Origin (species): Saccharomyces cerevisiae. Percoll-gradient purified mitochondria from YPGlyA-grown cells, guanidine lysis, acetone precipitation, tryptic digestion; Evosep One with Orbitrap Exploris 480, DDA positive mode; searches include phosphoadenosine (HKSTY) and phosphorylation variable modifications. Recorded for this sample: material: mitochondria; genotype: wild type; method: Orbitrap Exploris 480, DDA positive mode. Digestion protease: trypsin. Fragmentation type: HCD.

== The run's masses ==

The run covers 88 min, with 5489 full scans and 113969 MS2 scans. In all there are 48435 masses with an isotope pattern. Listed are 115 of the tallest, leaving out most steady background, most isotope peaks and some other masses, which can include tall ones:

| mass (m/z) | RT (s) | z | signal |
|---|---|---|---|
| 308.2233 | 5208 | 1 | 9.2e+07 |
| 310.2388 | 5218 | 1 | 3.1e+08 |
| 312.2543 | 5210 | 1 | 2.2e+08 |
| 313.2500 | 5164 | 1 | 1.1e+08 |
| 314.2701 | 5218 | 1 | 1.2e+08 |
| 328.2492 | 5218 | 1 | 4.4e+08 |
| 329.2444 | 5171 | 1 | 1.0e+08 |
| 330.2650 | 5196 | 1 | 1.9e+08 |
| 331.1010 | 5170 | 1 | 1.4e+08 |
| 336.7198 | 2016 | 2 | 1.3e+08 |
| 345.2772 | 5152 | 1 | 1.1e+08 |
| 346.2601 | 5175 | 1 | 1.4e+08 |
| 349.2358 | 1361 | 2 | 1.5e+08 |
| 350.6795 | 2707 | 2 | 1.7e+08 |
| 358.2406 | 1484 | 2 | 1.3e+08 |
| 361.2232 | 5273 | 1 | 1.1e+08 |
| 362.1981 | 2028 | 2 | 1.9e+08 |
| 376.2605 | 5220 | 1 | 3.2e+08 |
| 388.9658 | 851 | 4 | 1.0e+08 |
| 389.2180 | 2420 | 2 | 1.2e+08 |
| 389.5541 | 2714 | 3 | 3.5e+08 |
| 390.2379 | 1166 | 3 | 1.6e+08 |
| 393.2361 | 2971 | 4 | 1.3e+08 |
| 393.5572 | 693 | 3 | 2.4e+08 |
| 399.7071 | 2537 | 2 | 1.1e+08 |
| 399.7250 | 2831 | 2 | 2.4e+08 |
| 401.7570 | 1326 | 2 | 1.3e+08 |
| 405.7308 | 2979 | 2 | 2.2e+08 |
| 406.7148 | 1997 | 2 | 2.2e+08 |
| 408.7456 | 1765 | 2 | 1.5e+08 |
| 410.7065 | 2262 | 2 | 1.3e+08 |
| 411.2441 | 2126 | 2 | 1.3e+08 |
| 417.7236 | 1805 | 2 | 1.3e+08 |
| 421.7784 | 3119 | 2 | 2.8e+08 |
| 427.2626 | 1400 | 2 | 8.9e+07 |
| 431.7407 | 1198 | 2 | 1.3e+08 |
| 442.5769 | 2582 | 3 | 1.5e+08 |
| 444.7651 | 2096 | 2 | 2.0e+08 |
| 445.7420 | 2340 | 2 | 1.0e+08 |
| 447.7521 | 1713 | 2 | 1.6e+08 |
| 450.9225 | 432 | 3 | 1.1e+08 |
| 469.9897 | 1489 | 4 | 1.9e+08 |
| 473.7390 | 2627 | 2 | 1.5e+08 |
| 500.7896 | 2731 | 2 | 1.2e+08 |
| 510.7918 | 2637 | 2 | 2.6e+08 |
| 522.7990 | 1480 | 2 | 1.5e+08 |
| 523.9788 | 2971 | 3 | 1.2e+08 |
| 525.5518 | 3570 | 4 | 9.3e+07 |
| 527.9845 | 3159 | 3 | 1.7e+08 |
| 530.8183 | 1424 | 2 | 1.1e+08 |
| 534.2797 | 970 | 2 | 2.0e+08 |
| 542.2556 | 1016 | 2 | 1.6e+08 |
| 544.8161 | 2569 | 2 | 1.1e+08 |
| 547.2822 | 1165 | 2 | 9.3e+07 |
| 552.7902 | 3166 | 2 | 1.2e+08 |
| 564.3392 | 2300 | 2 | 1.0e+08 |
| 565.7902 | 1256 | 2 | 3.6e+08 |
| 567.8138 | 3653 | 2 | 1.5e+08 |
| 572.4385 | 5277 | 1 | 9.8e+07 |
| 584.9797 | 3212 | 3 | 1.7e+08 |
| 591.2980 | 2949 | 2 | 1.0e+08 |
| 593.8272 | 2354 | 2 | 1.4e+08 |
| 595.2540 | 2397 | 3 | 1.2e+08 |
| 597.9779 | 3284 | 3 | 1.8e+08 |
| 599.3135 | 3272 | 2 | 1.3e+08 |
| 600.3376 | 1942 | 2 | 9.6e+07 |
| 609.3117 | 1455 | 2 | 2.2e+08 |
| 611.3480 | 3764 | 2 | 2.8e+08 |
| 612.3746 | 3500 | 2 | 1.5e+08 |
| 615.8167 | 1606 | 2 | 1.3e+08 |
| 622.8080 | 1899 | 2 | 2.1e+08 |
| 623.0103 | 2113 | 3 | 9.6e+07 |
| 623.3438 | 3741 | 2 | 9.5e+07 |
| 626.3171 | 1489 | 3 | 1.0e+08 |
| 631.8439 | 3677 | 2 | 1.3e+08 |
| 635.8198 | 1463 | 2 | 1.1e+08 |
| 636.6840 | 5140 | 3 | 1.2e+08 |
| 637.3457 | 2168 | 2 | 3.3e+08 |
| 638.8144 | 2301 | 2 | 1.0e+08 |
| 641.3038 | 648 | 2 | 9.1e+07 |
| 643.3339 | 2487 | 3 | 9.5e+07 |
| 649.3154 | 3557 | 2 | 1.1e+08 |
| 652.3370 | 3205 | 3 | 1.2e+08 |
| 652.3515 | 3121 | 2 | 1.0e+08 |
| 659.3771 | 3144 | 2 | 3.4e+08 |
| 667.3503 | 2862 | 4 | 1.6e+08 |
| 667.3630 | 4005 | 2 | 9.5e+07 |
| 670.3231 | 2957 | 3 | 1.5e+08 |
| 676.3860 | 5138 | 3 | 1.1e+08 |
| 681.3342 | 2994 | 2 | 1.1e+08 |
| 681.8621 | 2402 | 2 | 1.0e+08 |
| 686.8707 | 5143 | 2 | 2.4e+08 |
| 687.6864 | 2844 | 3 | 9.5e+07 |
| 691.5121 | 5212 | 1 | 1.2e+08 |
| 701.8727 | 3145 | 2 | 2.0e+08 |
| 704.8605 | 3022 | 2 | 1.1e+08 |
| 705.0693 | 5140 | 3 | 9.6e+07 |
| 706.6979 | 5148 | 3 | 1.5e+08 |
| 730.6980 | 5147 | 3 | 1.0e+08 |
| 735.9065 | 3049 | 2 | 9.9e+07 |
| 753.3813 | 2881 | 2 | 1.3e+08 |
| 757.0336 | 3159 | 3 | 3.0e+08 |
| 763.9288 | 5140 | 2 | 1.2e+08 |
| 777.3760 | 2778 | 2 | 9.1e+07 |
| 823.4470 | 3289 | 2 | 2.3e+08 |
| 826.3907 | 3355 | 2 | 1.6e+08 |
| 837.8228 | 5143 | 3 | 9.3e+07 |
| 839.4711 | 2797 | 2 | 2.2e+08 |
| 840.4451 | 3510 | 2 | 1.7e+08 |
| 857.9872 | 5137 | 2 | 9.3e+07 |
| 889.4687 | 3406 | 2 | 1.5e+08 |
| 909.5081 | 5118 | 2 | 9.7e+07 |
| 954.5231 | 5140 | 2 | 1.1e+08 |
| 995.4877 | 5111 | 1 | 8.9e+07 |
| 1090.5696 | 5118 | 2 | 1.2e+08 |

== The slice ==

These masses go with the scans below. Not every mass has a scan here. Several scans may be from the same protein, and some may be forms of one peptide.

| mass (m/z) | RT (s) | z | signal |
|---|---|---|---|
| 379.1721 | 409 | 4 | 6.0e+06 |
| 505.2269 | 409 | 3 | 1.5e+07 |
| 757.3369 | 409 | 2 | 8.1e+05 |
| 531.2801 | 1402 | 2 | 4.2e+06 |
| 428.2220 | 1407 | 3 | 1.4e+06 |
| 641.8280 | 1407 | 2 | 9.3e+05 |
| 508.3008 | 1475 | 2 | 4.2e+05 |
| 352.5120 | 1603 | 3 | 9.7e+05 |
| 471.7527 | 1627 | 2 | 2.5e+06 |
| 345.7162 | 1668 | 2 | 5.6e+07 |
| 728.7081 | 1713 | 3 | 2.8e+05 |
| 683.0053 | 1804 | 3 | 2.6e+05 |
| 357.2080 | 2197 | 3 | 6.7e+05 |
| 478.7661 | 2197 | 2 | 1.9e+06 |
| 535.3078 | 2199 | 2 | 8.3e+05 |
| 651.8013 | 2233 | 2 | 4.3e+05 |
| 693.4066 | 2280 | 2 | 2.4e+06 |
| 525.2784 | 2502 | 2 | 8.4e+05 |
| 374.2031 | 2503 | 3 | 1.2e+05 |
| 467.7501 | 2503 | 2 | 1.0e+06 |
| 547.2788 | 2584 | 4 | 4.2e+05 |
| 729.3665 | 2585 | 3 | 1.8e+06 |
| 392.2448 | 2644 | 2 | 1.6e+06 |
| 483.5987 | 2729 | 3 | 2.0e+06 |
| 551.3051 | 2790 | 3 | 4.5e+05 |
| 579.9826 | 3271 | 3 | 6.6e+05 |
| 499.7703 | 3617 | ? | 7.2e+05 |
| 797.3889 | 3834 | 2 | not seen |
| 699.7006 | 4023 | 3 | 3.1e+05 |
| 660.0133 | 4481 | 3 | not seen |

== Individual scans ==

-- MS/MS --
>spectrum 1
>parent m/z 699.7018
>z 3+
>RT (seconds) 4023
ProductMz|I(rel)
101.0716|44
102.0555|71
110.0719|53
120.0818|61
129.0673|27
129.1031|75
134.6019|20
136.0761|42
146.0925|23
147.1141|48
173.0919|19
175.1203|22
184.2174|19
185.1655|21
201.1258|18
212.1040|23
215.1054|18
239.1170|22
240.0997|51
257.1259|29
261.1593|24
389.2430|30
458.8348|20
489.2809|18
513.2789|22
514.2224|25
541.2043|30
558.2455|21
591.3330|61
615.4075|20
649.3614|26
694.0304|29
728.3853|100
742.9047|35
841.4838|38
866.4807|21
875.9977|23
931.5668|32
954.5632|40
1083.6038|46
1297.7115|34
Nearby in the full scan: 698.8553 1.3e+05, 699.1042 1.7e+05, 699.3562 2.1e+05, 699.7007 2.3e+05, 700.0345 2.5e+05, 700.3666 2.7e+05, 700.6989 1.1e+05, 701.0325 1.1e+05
Peak identities:
ion	m/z
a1	101.07
imm(E)	102.06
imm(H)	110.07
y1	175.12
VD internal	215.11
b2-H2O	239.12
b2-NH3	240.10
b2	257.13
y5	591.33
y11^2	649.36
precursor-NH3^3	694.03
y6	728.39
y7	841.48
y8	954.56
y9	1083.60
y11	1297.71
Peptide call: QQQQTSVDVELLHTMLAR
Confidence in the match: probable

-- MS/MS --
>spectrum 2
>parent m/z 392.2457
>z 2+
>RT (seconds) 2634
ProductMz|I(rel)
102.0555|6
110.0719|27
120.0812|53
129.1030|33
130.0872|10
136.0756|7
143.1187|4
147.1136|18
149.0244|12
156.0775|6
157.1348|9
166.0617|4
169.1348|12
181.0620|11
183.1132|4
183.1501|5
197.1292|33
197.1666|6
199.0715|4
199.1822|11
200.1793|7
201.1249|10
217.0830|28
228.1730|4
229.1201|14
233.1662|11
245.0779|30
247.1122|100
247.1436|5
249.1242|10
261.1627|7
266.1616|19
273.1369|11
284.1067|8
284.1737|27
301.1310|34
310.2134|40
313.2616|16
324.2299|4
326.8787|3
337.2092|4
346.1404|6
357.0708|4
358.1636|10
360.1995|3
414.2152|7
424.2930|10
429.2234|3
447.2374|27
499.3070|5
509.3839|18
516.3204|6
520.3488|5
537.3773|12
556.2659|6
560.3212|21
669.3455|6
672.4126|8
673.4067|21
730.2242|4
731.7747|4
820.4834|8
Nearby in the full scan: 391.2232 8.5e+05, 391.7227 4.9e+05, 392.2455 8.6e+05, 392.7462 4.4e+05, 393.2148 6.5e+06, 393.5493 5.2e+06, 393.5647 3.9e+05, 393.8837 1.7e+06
Peak identities:
ion	m/z
a2	200.18
b2	228.17
y2	247.11
y3	360.20
b4	424.29
a5	509.38
b5-NH3	520.35
b5	537.38
Peptide call: KVPVLPM
Confidence in the match: favoured

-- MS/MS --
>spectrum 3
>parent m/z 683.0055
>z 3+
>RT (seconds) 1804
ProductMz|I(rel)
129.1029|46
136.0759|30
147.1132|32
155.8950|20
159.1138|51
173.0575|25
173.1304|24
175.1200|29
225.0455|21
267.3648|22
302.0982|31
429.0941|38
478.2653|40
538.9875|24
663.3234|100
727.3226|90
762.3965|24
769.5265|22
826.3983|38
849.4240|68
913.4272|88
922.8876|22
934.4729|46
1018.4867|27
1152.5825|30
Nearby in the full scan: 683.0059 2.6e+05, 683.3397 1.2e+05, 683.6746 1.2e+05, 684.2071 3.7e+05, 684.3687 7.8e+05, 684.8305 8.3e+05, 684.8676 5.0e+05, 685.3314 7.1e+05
Peak identities:
ion	m/z
imm(Y)	136.08
y1	175.12
y7-CH4SO	663.32
y7	727.32
y8-CH4SO	762.40
y8	826.40
y9-CH4SO	849.42
y9	913.43
b8	934.47
b9-NH3	1018.49
Peptide call: KLQESYGQTVSVGGM[+15.9949]GFSR
Confidence in the match: probable

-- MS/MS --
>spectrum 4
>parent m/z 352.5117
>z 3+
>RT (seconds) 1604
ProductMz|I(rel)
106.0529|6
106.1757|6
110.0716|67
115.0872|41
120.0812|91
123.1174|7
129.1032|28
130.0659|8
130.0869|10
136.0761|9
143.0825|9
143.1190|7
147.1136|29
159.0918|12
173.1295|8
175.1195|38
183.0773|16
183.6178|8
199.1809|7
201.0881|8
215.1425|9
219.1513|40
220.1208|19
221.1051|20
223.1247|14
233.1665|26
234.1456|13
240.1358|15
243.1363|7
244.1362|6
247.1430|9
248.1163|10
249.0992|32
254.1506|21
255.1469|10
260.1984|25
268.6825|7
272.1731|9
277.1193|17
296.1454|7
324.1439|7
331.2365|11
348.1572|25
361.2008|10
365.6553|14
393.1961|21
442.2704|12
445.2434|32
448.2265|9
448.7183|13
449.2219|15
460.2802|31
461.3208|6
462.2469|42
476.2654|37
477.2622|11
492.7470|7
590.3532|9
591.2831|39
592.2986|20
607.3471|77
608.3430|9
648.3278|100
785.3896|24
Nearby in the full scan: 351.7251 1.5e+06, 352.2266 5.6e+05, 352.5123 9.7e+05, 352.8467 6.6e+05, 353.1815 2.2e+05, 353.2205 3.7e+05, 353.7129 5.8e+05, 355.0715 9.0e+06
Peak identities:
ion	m/z
imm(H)	110.07
a2	115.09
b2	143.08
imm(W)	159.09
y1	175.12
y2	361.20
y5^2	393.20
y6-H2O^2	448.23
y6-NH3^2	448.72
y6-NH3^2 isotope	449.22
y3	462.25
y7^2	492.75
y4	648.33
y5	785.39
Peptide call: AAQHWTWR
Confidence in the match: secure

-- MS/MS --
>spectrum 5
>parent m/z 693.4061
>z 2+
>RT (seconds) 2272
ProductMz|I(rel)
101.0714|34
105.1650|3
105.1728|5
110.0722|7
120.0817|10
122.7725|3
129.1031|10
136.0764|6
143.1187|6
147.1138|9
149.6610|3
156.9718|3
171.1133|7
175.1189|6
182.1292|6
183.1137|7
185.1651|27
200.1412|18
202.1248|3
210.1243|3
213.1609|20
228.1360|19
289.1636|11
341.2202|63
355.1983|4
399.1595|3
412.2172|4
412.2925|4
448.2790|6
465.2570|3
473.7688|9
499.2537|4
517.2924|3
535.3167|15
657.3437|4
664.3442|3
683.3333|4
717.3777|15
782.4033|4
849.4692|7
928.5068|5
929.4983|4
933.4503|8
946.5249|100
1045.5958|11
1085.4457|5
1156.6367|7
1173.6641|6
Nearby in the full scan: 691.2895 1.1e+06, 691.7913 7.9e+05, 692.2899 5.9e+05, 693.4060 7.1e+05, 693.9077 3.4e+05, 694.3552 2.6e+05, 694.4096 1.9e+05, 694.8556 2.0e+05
Peak identities:
ion	m/z
imm(Q)	101.07
y1-H2O	129.10
y1	147.11
a2	185.17
VQ-CO internal	200.14
b2	213.16
VQ internal	228.14
b3	341.22
y4	448.28
y9-NH3^2	465.26
y9^2	473.77
PNSIS internal	499.25
y5	535.32
y8	849.47
y9-H2O	928.51
y9-NH3	929.50
y9	946.52
y10	1045.60
y11-NH3	1156.64
y11	1173.66
Peptide call: LVQVPNSISTTVK
Confidence in the match: secure

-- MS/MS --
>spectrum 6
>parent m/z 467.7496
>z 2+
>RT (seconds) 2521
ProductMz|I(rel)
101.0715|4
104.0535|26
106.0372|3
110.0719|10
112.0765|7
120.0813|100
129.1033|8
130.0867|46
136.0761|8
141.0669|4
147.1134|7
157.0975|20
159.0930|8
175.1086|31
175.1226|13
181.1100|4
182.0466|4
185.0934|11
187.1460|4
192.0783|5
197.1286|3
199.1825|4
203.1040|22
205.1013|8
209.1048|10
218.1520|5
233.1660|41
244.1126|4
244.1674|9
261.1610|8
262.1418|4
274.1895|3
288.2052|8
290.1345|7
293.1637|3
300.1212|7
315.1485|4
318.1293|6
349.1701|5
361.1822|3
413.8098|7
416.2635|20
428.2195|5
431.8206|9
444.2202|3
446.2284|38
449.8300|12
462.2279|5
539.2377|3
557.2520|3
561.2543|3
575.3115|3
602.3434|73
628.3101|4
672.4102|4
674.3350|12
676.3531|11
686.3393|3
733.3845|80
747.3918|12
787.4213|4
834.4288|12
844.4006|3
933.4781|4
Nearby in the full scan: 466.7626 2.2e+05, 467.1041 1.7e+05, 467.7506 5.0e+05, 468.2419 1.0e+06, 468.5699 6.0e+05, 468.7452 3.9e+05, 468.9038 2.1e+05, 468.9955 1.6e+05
Peak identities:
ion	m/z
imm(F)	120.08
y1-H2O	129.10
y1-NH3	130.09
y1	147.11
a2	233.17
b2	261.16
y2	262.14
DPS internal	300.12
y3	349.17
y4-H2O	428.22
y4	446.23
y5	561.25
y6	674.34
y7	787.42
Peptide call: FLLDPSDK
Confidence in the match: secure
Likely co-fragmented peptide: TTMWQIR, charge 2, m/z 468.24; its peaks: b2 203.10, y2 288.21, y3 416.26, y4 602.34, y5 733.38, y6 834.43

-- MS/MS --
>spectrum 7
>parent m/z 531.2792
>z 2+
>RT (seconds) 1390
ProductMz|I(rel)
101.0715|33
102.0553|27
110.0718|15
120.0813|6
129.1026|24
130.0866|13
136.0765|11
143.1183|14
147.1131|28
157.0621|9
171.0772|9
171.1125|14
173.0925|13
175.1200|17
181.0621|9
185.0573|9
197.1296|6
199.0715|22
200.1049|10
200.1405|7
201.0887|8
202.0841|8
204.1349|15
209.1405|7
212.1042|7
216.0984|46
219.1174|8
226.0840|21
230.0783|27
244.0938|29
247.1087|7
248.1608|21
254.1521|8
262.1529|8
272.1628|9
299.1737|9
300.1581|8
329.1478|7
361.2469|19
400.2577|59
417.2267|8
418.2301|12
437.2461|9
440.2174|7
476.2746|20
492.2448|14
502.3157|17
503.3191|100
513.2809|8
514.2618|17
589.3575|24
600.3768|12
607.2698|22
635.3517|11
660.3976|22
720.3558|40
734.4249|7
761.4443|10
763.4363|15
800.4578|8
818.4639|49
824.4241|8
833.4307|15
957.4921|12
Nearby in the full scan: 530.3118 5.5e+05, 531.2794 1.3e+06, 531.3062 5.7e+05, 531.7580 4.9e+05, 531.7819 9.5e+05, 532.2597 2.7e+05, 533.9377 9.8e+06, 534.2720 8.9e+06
Peak identities:
ion	m/z
imm(E)	102.06
y1-H2O	129.10
y1-NH3	130.09
y1	147.11
a2	216.10
b2-H2O	226.08
b2	244.09
y2	248.16
ALD internal	300.16
y3	361.25
y4	476.27
y5	589.36
y6	660.40
y7	761.44
y8-H2O	800.46
y8	818.46
Peptide call: NEGTALDITK
Confidence in the match: secure

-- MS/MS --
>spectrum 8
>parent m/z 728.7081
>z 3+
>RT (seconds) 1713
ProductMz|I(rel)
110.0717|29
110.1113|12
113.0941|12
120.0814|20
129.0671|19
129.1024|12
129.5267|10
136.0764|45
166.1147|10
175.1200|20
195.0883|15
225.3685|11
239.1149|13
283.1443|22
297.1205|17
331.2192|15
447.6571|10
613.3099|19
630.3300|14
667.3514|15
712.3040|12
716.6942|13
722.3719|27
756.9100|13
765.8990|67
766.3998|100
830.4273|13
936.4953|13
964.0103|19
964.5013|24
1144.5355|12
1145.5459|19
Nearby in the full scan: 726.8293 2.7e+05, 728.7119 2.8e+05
Peak identities:
ion	m/z
y2^2	166.11
y1	175.12
b2-H2O	239.11
QGP internal	283.14
b3-NH3	297.12
y2	331.22
precursor-H2O^3	722.37
y14-H2O^2	756.91
y14^2	765.90
y14^2 isotope	766.40
y15^2	830.43
y18^2	964.01
Peptide call: QQGPLEPTVGNSTAITEERR selected as M+1
Confidence in the match: probable

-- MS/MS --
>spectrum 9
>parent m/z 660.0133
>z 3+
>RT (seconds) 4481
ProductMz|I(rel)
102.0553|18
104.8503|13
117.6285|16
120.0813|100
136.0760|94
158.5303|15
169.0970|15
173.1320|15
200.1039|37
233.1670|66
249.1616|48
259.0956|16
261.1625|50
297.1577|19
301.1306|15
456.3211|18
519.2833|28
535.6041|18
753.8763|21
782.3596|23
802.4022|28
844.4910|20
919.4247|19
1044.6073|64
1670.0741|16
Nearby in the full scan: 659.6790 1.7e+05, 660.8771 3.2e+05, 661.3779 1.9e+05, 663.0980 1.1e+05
Peak identities:
ion	m/z
imm(F)	120.08
imm(Y)	136.08
PA internal	169.10
AQ internal	200.10
a2	233.17
b2	261.16
PAQ internal	297.16
HY internal	301.13
y12^2	753.88
y13^2	802.40
y7	919.42
Peptide call: LFLPAQFLQHYQAMNR selected as M+1
Confidence in the match: probable

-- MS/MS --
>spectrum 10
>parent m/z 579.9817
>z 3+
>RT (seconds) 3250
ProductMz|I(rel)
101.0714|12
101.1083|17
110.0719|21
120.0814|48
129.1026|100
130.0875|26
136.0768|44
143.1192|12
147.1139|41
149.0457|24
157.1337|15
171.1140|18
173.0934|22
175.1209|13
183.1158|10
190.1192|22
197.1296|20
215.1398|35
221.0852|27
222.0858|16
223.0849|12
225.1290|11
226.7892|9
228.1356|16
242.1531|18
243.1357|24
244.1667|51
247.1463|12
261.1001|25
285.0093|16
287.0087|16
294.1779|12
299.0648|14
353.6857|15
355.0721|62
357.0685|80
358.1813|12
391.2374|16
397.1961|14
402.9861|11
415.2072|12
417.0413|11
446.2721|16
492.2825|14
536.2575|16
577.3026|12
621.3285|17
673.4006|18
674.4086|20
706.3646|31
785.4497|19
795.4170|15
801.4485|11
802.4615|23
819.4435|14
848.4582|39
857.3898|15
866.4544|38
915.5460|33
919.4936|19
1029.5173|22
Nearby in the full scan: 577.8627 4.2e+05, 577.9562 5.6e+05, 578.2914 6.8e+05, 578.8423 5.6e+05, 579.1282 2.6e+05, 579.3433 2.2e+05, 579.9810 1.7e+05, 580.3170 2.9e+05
Peak identities:
ion	m/z
a1	101.11
imm(F)	120.08
y1-H2O	129.10
y1-NH3	130.09
imm(Y)	136.08
y1	147.11
GGL internal	228.14
GLA internal	242.15
y2	244.17
b6^2	353.69
PM[+15.9949]L internal	358.18
y3	391.24
PM[+15.9949]LG internal	415.21
y4	492.28
b4	536.26
y5	621.33
b6	706.36
b7	819.44
y8	848.46
y9	919.49
Peptide call: KYPM[+15.9949]LGLAGGLETFPK
Confidence in the match: secure

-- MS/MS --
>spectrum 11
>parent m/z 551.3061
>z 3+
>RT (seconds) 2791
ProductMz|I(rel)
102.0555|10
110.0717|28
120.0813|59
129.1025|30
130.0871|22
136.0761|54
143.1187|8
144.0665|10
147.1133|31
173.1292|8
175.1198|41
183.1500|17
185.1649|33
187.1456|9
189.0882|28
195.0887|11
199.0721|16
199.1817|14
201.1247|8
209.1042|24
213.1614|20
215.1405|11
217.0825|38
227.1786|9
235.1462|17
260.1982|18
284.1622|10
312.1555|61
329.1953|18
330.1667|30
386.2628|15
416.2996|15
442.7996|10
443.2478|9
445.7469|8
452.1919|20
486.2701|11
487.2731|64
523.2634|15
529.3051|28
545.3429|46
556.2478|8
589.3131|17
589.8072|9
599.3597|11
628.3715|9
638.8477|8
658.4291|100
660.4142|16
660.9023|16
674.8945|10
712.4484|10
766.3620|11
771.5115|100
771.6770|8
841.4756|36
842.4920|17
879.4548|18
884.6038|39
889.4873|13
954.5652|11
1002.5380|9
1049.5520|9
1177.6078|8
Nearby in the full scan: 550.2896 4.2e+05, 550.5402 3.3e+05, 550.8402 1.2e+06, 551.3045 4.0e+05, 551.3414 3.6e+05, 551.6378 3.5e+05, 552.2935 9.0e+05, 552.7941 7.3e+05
Peak identities:
ion	m/z
imm(H)	110.07
imm(Y)	136.08
y1	175.12
a2	185.16
b2	213.16
y3	329.20
y12^2	589.31
y13^2	638.85
y7	766.36
y8	879.45
y10	1049.55
y12	1177.61
Peptide call: VLYVGAGILNHADGPR
Confidence in the match: probable

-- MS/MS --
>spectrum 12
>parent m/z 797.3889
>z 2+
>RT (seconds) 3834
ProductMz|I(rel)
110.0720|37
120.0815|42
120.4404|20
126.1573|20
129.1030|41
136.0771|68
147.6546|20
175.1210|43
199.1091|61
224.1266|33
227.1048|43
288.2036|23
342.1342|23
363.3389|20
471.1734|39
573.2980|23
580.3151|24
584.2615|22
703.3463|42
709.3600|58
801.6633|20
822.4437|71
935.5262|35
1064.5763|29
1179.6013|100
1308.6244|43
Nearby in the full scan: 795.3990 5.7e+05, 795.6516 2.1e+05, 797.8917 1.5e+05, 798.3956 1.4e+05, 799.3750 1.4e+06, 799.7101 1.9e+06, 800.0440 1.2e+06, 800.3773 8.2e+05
Peak identities:
ion	m/z
imm(Y)	136.08
y1	175.12
PE-CO internal	199.11
PE internal	227.10
y2	288.20
PED internal	342.13
PEDE internal	471.17
y4	580.32
PEDEL internal	584.26
y11^2	703.35
y5	709.36
y6	822.44
y7	935.53
y8	1064.58
y9	1179.60
y10	1308.62
Peptide call: TSPEDELIEYELR
Confidence in the match: secure

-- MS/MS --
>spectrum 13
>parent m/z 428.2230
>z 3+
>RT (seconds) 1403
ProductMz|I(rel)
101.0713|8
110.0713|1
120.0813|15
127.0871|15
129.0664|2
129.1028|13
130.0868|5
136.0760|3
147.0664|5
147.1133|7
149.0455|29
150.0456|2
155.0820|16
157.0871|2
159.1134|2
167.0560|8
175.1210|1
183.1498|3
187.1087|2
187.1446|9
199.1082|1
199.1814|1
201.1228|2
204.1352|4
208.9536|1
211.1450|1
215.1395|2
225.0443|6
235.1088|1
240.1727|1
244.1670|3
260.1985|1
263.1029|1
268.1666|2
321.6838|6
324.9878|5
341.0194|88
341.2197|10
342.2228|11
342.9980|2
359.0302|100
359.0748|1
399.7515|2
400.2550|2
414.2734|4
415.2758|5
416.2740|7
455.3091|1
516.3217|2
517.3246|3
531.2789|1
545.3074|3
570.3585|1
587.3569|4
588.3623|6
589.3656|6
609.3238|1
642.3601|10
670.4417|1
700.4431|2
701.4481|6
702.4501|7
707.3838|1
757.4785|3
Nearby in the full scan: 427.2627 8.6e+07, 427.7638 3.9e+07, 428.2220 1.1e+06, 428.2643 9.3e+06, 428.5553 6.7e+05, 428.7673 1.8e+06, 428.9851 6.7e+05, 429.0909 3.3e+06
Peak identities:
ion	m/z
imm(F)	120.08
y1-H2O	129.10
y1-NH3	130.09
imm(Y)	136.08
y1	147.11
y3^2	204.14
y2	260.20
y5	609.32
Peptide call: YKGNNPSDFIK
Confidence in the match: probable

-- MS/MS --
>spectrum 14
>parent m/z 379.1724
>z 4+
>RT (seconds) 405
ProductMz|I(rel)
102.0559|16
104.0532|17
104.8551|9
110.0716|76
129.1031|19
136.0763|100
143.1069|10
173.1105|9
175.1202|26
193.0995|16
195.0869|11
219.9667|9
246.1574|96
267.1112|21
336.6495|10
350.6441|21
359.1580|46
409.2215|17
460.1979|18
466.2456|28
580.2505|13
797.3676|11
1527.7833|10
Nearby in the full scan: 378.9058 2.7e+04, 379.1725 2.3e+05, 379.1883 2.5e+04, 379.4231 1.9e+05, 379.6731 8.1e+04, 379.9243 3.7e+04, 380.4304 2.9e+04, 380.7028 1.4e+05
Peak identities:
ion	m/z
imm(E)	102.06
imm(M)	104.05
imm(H)	110.07
imm(Y)	136.08
y1	175.12
GH internal	195.09
y2	246.16
b2	267.11
b7-NH3^2	350.64
b7^2	359.16
y3	409.22
b9^2	460.20
y4	466.25
b6	580.25
y7	797.37
Peptide call: HEQGAGHMAEGYAR
Confidence in the match: secure

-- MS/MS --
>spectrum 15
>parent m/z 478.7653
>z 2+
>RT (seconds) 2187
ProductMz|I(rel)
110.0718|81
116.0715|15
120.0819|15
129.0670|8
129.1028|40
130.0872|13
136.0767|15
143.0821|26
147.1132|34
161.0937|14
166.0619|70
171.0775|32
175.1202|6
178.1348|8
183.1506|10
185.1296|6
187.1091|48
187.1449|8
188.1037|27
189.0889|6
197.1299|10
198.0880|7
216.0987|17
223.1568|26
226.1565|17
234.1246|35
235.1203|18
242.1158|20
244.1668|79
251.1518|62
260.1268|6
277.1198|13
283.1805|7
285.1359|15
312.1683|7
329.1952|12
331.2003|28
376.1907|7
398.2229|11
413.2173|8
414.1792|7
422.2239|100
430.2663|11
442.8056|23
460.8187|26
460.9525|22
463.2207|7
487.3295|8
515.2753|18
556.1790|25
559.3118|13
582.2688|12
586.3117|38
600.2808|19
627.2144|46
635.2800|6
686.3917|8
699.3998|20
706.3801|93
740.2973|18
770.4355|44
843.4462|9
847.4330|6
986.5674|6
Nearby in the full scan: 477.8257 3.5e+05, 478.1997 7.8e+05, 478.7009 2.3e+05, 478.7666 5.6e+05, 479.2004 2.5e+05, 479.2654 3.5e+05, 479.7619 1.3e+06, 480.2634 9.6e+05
Peak identities:
ion	m/z
imm(H)	110.07
imm(F)	120.08
y1-H2O	129.10
y1-NH3	130.09
y1	147.11
a2	223.16
y2-H2O	226.16
y2	244.17
b2	251.15
y3	331.20
FEV internal	376.19
b3	398.22
y7-H2O^2	413.22
HFE internal	414.18
y7^2	422.22
y4	430.27
FEVS internal	463.22
y5	559.31
y6	706.38
y7	843.45
Peptide call: IHFEVSPK
Confidence in the match: secure

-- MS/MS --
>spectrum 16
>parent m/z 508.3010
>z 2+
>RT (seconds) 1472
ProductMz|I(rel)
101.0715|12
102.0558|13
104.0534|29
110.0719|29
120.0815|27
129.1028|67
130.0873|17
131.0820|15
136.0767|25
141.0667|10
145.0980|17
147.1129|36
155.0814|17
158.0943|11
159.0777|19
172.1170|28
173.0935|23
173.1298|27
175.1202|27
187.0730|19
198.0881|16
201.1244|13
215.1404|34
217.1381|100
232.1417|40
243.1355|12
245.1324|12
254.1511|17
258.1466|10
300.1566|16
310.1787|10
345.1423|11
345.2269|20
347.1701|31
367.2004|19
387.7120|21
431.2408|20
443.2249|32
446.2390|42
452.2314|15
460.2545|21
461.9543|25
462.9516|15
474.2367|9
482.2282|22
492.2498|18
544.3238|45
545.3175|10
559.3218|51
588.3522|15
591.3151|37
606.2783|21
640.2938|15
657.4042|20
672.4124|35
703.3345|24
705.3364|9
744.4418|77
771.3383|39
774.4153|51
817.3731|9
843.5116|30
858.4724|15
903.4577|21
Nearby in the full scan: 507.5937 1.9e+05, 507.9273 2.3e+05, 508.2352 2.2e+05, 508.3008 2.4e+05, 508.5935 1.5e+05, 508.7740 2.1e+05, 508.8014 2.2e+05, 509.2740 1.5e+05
Peak identities:
ion	m/z
imm(Q)	101.07
a2	145.10
b2-H2O	155.08
y1-NH3	158.09
b2	173.09
y1	175.12
b3-H2O	254.15
y3	431.24
y4	544.32
y5	657.40
y6	744.44
y7	843.51
Peptide call: ATVSIIQQR
Confidence in the match: secure
Likely co-fragmented peptide: KTFDVINPSNEEK, charge 3, m/z 507.59; its peaks: y1 147.11, b4 492.25, b5 591.32, y5 606.28, y6 703.33, y7 817.37

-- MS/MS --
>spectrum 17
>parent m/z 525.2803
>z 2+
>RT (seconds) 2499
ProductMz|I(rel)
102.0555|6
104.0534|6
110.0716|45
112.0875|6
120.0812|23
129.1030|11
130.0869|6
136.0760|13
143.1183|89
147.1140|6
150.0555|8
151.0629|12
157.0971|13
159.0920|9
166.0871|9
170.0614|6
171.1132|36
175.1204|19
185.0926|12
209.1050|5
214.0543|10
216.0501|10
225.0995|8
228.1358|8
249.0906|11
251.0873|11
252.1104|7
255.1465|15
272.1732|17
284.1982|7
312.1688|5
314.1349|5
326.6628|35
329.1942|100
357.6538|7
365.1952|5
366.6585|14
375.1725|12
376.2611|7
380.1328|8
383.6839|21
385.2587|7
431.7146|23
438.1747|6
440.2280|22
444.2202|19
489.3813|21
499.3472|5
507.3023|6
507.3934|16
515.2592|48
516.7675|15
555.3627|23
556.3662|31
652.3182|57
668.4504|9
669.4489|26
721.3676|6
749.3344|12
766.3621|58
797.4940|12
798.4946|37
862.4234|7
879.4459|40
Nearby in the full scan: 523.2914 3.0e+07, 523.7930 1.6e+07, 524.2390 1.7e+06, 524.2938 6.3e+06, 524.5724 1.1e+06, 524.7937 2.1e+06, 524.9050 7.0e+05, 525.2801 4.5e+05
Compared with scan 11, the neutral mass is about 602.35 Da lighter. Recurring here: scan 11's y1, y3, y7 and y8.
Peak identities:
ion	m/z
imm(H)	110.07
imm(R-NH3)	112.09
a2	143.12
b2	171.11
y1	175.12
HA internal	209.11
LN internal	228.14
NH internal	252.11
y2-NH3	255.15
y2	272.17
b3	284.20
y3-NH3	312.17
y6^2	326.66
y3	329.19
LNH internal	365.20
y7-NH3^2	375.17
y7^2	383.68
y8-NH3^2	431.71
NHAD internal	438.17
y8^2	440.23
y4	444.22
y5	515.26
precursor-NH3^2	516.77
y6	652.32
b7	721.37
y7-NH3	749.33
y7	766.36
y8-NH3	862.42
y8	879.45
Peptide call: GILNHADGPR
Confidence in the match: secure

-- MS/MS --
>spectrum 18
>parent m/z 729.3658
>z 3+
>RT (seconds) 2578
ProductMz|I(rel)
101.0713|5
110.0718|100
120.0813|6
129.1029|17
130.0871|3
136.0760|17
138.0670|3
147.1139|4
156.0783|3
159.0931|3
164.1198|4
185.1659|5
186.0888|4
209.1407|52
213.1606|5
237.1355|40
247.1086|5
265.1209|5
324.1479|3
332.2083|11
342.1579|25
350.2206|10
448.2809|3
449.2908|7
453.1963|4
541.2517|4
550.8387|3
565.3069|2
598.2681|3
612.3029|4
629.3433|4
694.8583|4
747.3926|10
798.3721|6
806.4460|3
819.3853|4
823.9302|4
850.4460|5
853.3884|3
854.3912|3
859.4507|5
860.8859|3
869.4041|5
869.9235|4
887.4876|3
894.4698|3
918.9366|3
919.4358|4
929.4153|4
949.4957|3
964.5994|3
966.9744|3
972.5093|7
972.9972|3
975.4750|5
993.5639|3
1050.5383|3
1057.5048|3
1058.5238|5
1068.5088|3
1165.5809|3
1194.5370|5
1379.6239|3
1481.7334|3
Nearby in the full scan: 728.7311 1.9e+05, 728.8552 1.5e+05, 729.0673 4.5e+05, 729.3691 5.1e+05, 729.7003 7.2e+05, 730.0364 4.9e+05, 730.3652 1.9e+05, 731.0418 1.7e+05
Peak identities:
ion	m/z
imm(Q)	101.07
imm(H)	110.07
imm(W)	159.09
VI-CO internal	185.17
GQ internal	186.09
a2	209.14
VI internal	213.16
b2	237.14
y2-H2O	324.15
b3-H2O	332.21
y2	342.16
b3	350.22
b4	449.29
y3-NH3	453.20
y4	541.25
b11^2	565.31
b12^2	629.34
b13^2	694.86
y6	798.37
y15-NH3^2	860.89
y15^2	869.40
y16^2	918.94
y16^2 isotope	919.44
y7	929.42
y17-NH3^2	966.97
y17^2	975.48
y9	1194.54
y11	1379.62
Peptide call: HVIVTTGVGQHQMWAAQHW
Confidence in the match: secure

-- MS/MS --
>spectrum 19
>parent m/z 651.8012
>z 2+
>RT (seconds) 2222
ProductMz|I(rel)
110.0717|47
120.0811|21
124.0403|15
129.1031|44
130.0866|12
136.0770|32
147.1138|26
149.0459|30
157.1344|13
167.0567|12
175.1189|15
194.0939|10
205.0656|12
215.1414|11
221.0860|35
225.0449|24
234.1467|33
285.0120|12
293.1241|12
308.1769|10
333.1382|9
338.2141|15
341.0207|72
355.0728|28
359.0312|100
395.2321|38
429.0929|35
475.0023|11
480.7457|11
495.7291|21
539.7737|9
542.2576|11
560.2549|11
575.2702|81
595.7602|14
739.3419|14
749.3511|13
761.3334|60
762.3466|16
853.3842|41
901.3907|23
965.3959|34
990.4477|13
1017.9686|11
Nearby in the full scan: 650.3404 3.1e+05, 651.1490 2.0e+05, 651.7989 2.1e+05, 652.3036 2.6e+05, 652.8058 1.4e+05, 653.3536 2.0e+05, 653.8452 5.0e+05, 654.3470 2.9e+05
Peak identities:
ion	m/z
y1-H2O	129.10
y1-NH3	130.09
y1	147.11
y2	234.15
b3	338.21
b4	395.23
y5	575.27
y7	761.33
y9-CH4SO	901.39
y9	965.40
Peptide call: [-17.0265]-QLIGM[+15.9949]GEPDESK
Confidence in the match: secure

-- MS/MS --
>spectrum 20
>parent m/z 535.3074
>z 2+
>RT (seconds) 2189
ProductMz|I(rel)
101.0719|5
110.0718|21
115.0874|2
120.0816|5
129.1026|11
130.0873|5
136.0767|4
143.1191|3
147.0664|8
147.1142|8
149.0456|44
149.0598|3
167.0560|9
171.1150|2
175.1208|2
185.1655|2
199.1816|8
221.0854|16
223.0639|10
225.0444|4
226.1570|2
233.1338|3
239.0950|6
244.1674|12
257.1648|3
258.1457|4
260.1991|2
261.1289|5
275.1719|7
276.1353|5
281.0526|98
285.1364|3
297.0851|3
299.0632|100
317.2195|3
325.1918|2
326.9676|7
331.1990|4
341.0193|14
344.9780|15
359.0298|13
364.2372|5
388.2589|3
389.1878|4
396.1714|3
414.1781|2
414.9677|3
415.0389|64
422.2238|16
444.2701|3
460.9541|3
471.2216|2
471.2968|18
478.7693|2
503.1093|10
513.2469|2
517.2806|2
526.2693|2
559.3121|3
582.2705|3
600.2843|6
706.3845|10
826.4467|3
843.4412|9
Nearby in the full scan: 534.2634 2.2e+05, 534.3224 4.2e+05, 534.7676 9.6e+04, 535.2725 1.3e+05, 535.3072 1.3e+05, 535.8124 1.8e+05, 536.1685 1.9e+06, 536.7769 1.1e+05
Against scan 15, this peptide measures about 113.08 Da heavier. The two peak together, so the shorter may have broken off the longer in the ion source. Shared peaks include scan 15's y1, y2, y3, y5, y6, y7 and y7^2. Shifted by that mass: scan 15's b2 to 364.24 (b3 here).
Peak identities:
ion	m/z
imm(H)	110.07
imm(F)	120.08
y1-H2O	129.10
y1-NH3	130.09
y1	147.11
a2	199.18
y2-H2O	226.16
y2	244.17
y3	331.20
b3	364.24
y7^2	422.22
y8^2	478.77
y5	559.31
y6	706.38
b7	826.45
y7	843.44
Peptide call: IIHFEVSPK
Confidence in the match: probable

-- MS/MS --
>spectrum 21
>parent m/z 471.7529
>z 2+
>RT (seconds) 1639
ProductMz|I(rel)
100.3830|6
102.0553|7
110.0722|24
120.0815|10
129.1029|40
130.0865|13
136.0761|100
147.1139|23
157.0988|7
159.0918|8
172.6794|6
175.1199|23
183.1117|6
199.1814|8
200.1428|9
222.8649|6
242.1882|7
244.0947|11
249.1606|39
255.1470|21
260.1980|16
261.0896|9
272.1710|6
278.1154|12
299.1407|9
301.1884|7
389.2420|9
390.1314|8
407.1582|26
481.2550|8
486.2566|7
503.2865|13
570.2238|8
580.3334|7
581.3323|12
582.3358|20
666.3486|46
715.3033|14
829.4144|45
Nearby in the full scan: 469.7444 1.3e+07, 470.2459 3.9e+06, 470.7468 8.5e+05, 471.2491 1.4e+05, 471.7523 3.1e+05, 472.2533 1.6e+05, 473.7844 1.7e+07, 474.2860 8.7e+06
Peak identities:
ion	m/z
imm(E)	102.06
y1-H2O	129.10
y1-NH3	130.09
imm(Y)	136.08
y1	147.11
y2-H2O	242.19
NE internal	244.09
a2	249.16
y2	260.20
YN internal	278.12
y3	389.24
YNE internal	407.16
y4-NH3	486.26
y4	503.29
YYNE internal	570.22
y5	666.35
y6	829.41
Peptide call: IYYNELK
Confidence in the match: secure

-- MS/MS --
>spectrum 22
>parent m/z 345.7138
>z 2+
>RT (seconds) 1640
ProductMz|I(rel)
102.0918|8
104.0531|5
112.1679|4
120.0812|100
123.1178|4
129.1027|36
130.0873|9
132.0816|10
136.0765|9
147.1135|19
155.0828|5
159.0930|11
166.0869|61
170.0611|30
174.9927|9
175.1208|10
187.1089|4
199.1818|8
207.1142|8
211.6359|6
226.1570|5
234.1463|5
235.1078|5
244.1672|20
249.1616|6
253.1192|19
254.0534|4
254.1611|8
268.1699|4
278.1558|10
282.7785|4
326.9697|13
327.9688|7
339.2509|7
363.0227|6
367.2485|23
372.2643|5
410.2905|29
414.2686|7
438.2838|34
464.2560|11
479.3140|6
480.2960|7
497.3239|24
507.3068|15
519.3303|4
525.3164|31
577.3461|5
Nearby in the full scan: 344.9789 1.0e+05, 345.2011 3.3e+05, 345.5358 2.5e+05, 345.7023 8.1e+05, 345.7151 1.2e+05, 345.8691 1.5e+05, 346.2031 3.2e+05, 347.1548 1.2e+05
Peak identities: nothing assigned
Peptide call: unassigned

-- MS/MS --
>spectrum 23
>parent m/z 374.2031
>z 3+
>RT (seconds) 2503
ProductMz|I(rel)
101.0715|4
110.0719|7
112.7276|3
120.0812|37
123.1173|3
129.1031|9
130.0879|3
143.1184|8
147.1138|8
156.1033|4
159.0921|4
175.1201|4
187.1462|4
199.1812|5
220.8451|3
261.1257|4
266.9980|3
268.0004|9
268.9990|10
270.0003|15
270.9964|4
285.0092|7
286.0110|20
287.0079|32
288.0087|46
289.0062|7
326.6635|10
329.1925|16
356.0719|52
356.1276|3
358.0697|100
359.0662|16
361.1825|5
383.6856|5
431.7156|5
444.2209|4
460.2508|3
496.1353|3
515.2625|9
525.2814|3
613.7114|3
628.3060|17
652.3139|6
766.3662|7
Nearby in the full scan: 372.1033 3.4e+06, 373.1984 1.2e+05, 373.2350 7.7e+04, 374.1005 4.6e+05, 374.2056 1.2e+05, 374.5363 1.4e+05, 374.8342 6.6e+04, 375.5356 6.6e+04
Relative to scan 17, the neutral mass is about 71.04 Da heavier. The peaks in common include that scan's y1, y3, y4, y5, y6, y6^2, y7 and y7^2.
Peak identities:
ion	m/z
a2	101.07
imm(H)	110.07
y1	175.12
y6^2	326.66
y3	329.19
y7^2	383.69
y8-NH3^2	431.72
y4	444.22
y5	515.26
y10^2	525.28
y6	652.31
y7	766.37
Peptide call: AGILNHADGPR
Confidence in the match: secure

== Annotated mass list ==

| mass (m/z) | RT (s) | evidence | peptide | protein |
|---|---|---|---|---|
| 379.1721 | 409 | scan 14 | HEQGAGHMAEGYAR | ILV2 |
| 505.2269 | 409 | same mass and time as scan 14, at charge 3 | HEQGAGHMAEGYAR | ILV2 |
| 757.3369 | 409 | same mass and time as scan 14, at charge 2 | HEQGAGHMAEGYAR | ILV2 |
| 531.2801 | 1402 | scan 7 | NEGTALDITK | NAT2 |
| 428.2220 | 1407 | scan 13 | YKGNNPSDFIK | NAT2 |
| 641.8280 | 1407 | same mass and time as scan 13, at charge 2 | YKGNNPSDFIK | NAT2 |
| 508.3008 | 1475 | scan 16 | ATVSIIQQR | CAF4 |
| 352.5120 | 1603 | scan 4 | AAQHWTWR | ILV2 |
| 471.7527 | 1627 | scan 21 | IYYNELK | HEM14 |
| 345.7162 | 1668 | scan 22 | unknown | - |
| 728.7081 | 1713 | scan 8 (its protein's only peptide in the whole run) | QQGPLEPTVGNSTAITEERR selected as M+1 | FUN14 (rests on one peptide) |
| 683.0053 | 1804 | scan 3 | KLQESYGQTVSVGGM[+15.9949]GFSR | HEM14 |
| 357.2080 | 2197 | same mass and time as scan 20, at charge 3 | IIHFEVSPK | ILV2 |
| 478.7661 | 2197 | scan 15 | IHFEVSPK | ILV2 |
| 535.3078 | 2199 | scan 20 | IIHFEVSPK | ILV2 |
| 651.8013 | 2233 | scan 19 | [-17.0265]-QLIGM[+15.9949]GEPDESK | NAT2 |
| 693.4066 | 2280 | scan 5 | LVQVPNSISTTVK | HEM14 |
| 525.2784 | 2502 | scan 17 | GILNHADGPR | ILV2 |
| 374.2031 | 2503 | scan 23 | AGILNHADGPR | ILV2 |
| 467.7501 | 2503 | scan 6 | FLLDPSDK | HEM14 |
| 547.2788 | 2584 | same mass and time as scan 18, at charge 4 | HVIVTTGVGQHQMWAAQHW | ILV2 |
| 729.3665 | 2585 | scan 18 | HVIVTTGVGQHQMWAAQHW | ILV2 |
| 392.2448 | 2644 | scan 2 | KVPVLPM (uncertain) | ILV2, if the peptide is right |
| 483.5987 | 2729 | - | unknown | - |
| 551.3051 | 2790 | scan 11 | VLYVGAGILNHADGPR | ILV2 |
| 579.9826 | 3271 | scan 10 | KYPM[+15.9949]LGLAGGLETFPK | HEM14 |
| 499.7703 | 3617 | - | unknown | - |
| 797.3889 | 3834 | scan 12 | TSPEDELIEYELR | PET122 |
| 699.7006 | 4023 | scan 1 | QQQQTSVDVELLHTMLAR | PET122 |
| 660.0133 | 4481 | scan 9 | LFLPAQFLQHYQAMNR selected as M+1 | PET122 |

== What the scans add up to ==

- Scans 1, 9 and 12: 3 peptides of Protein PET122, mitochondrial (PET122, P10355). These scans cover residues 35-52, 95-110 and 114-126 of its 254 residues.
- Scans 3, 5, 6, 10 and 21: 5 peptides of Protoporphyrinogen oxidase (HEM14, P40012). These scans cover residues 110-130, 204-210, 265-280 and 501-519 of its 539 residues.
- Scans 4, 11, 14, 15, 17, 18, 20 and 23: 8 peptides of Acetolactate synthase catalytic subunit, mitochondrial (ILV2, P07342). These scans cover residues 138-151, 303-318, 403-411 and 490-511 of its 687 residues. Scan 2 may belong here too.
- Scans 7, 13 and 19: 3 peptides of Putative N-terminal acetyltransferase 2 (NAT2, P37293). These scans cover residues 140-151 and 253-273 of its 288 residues.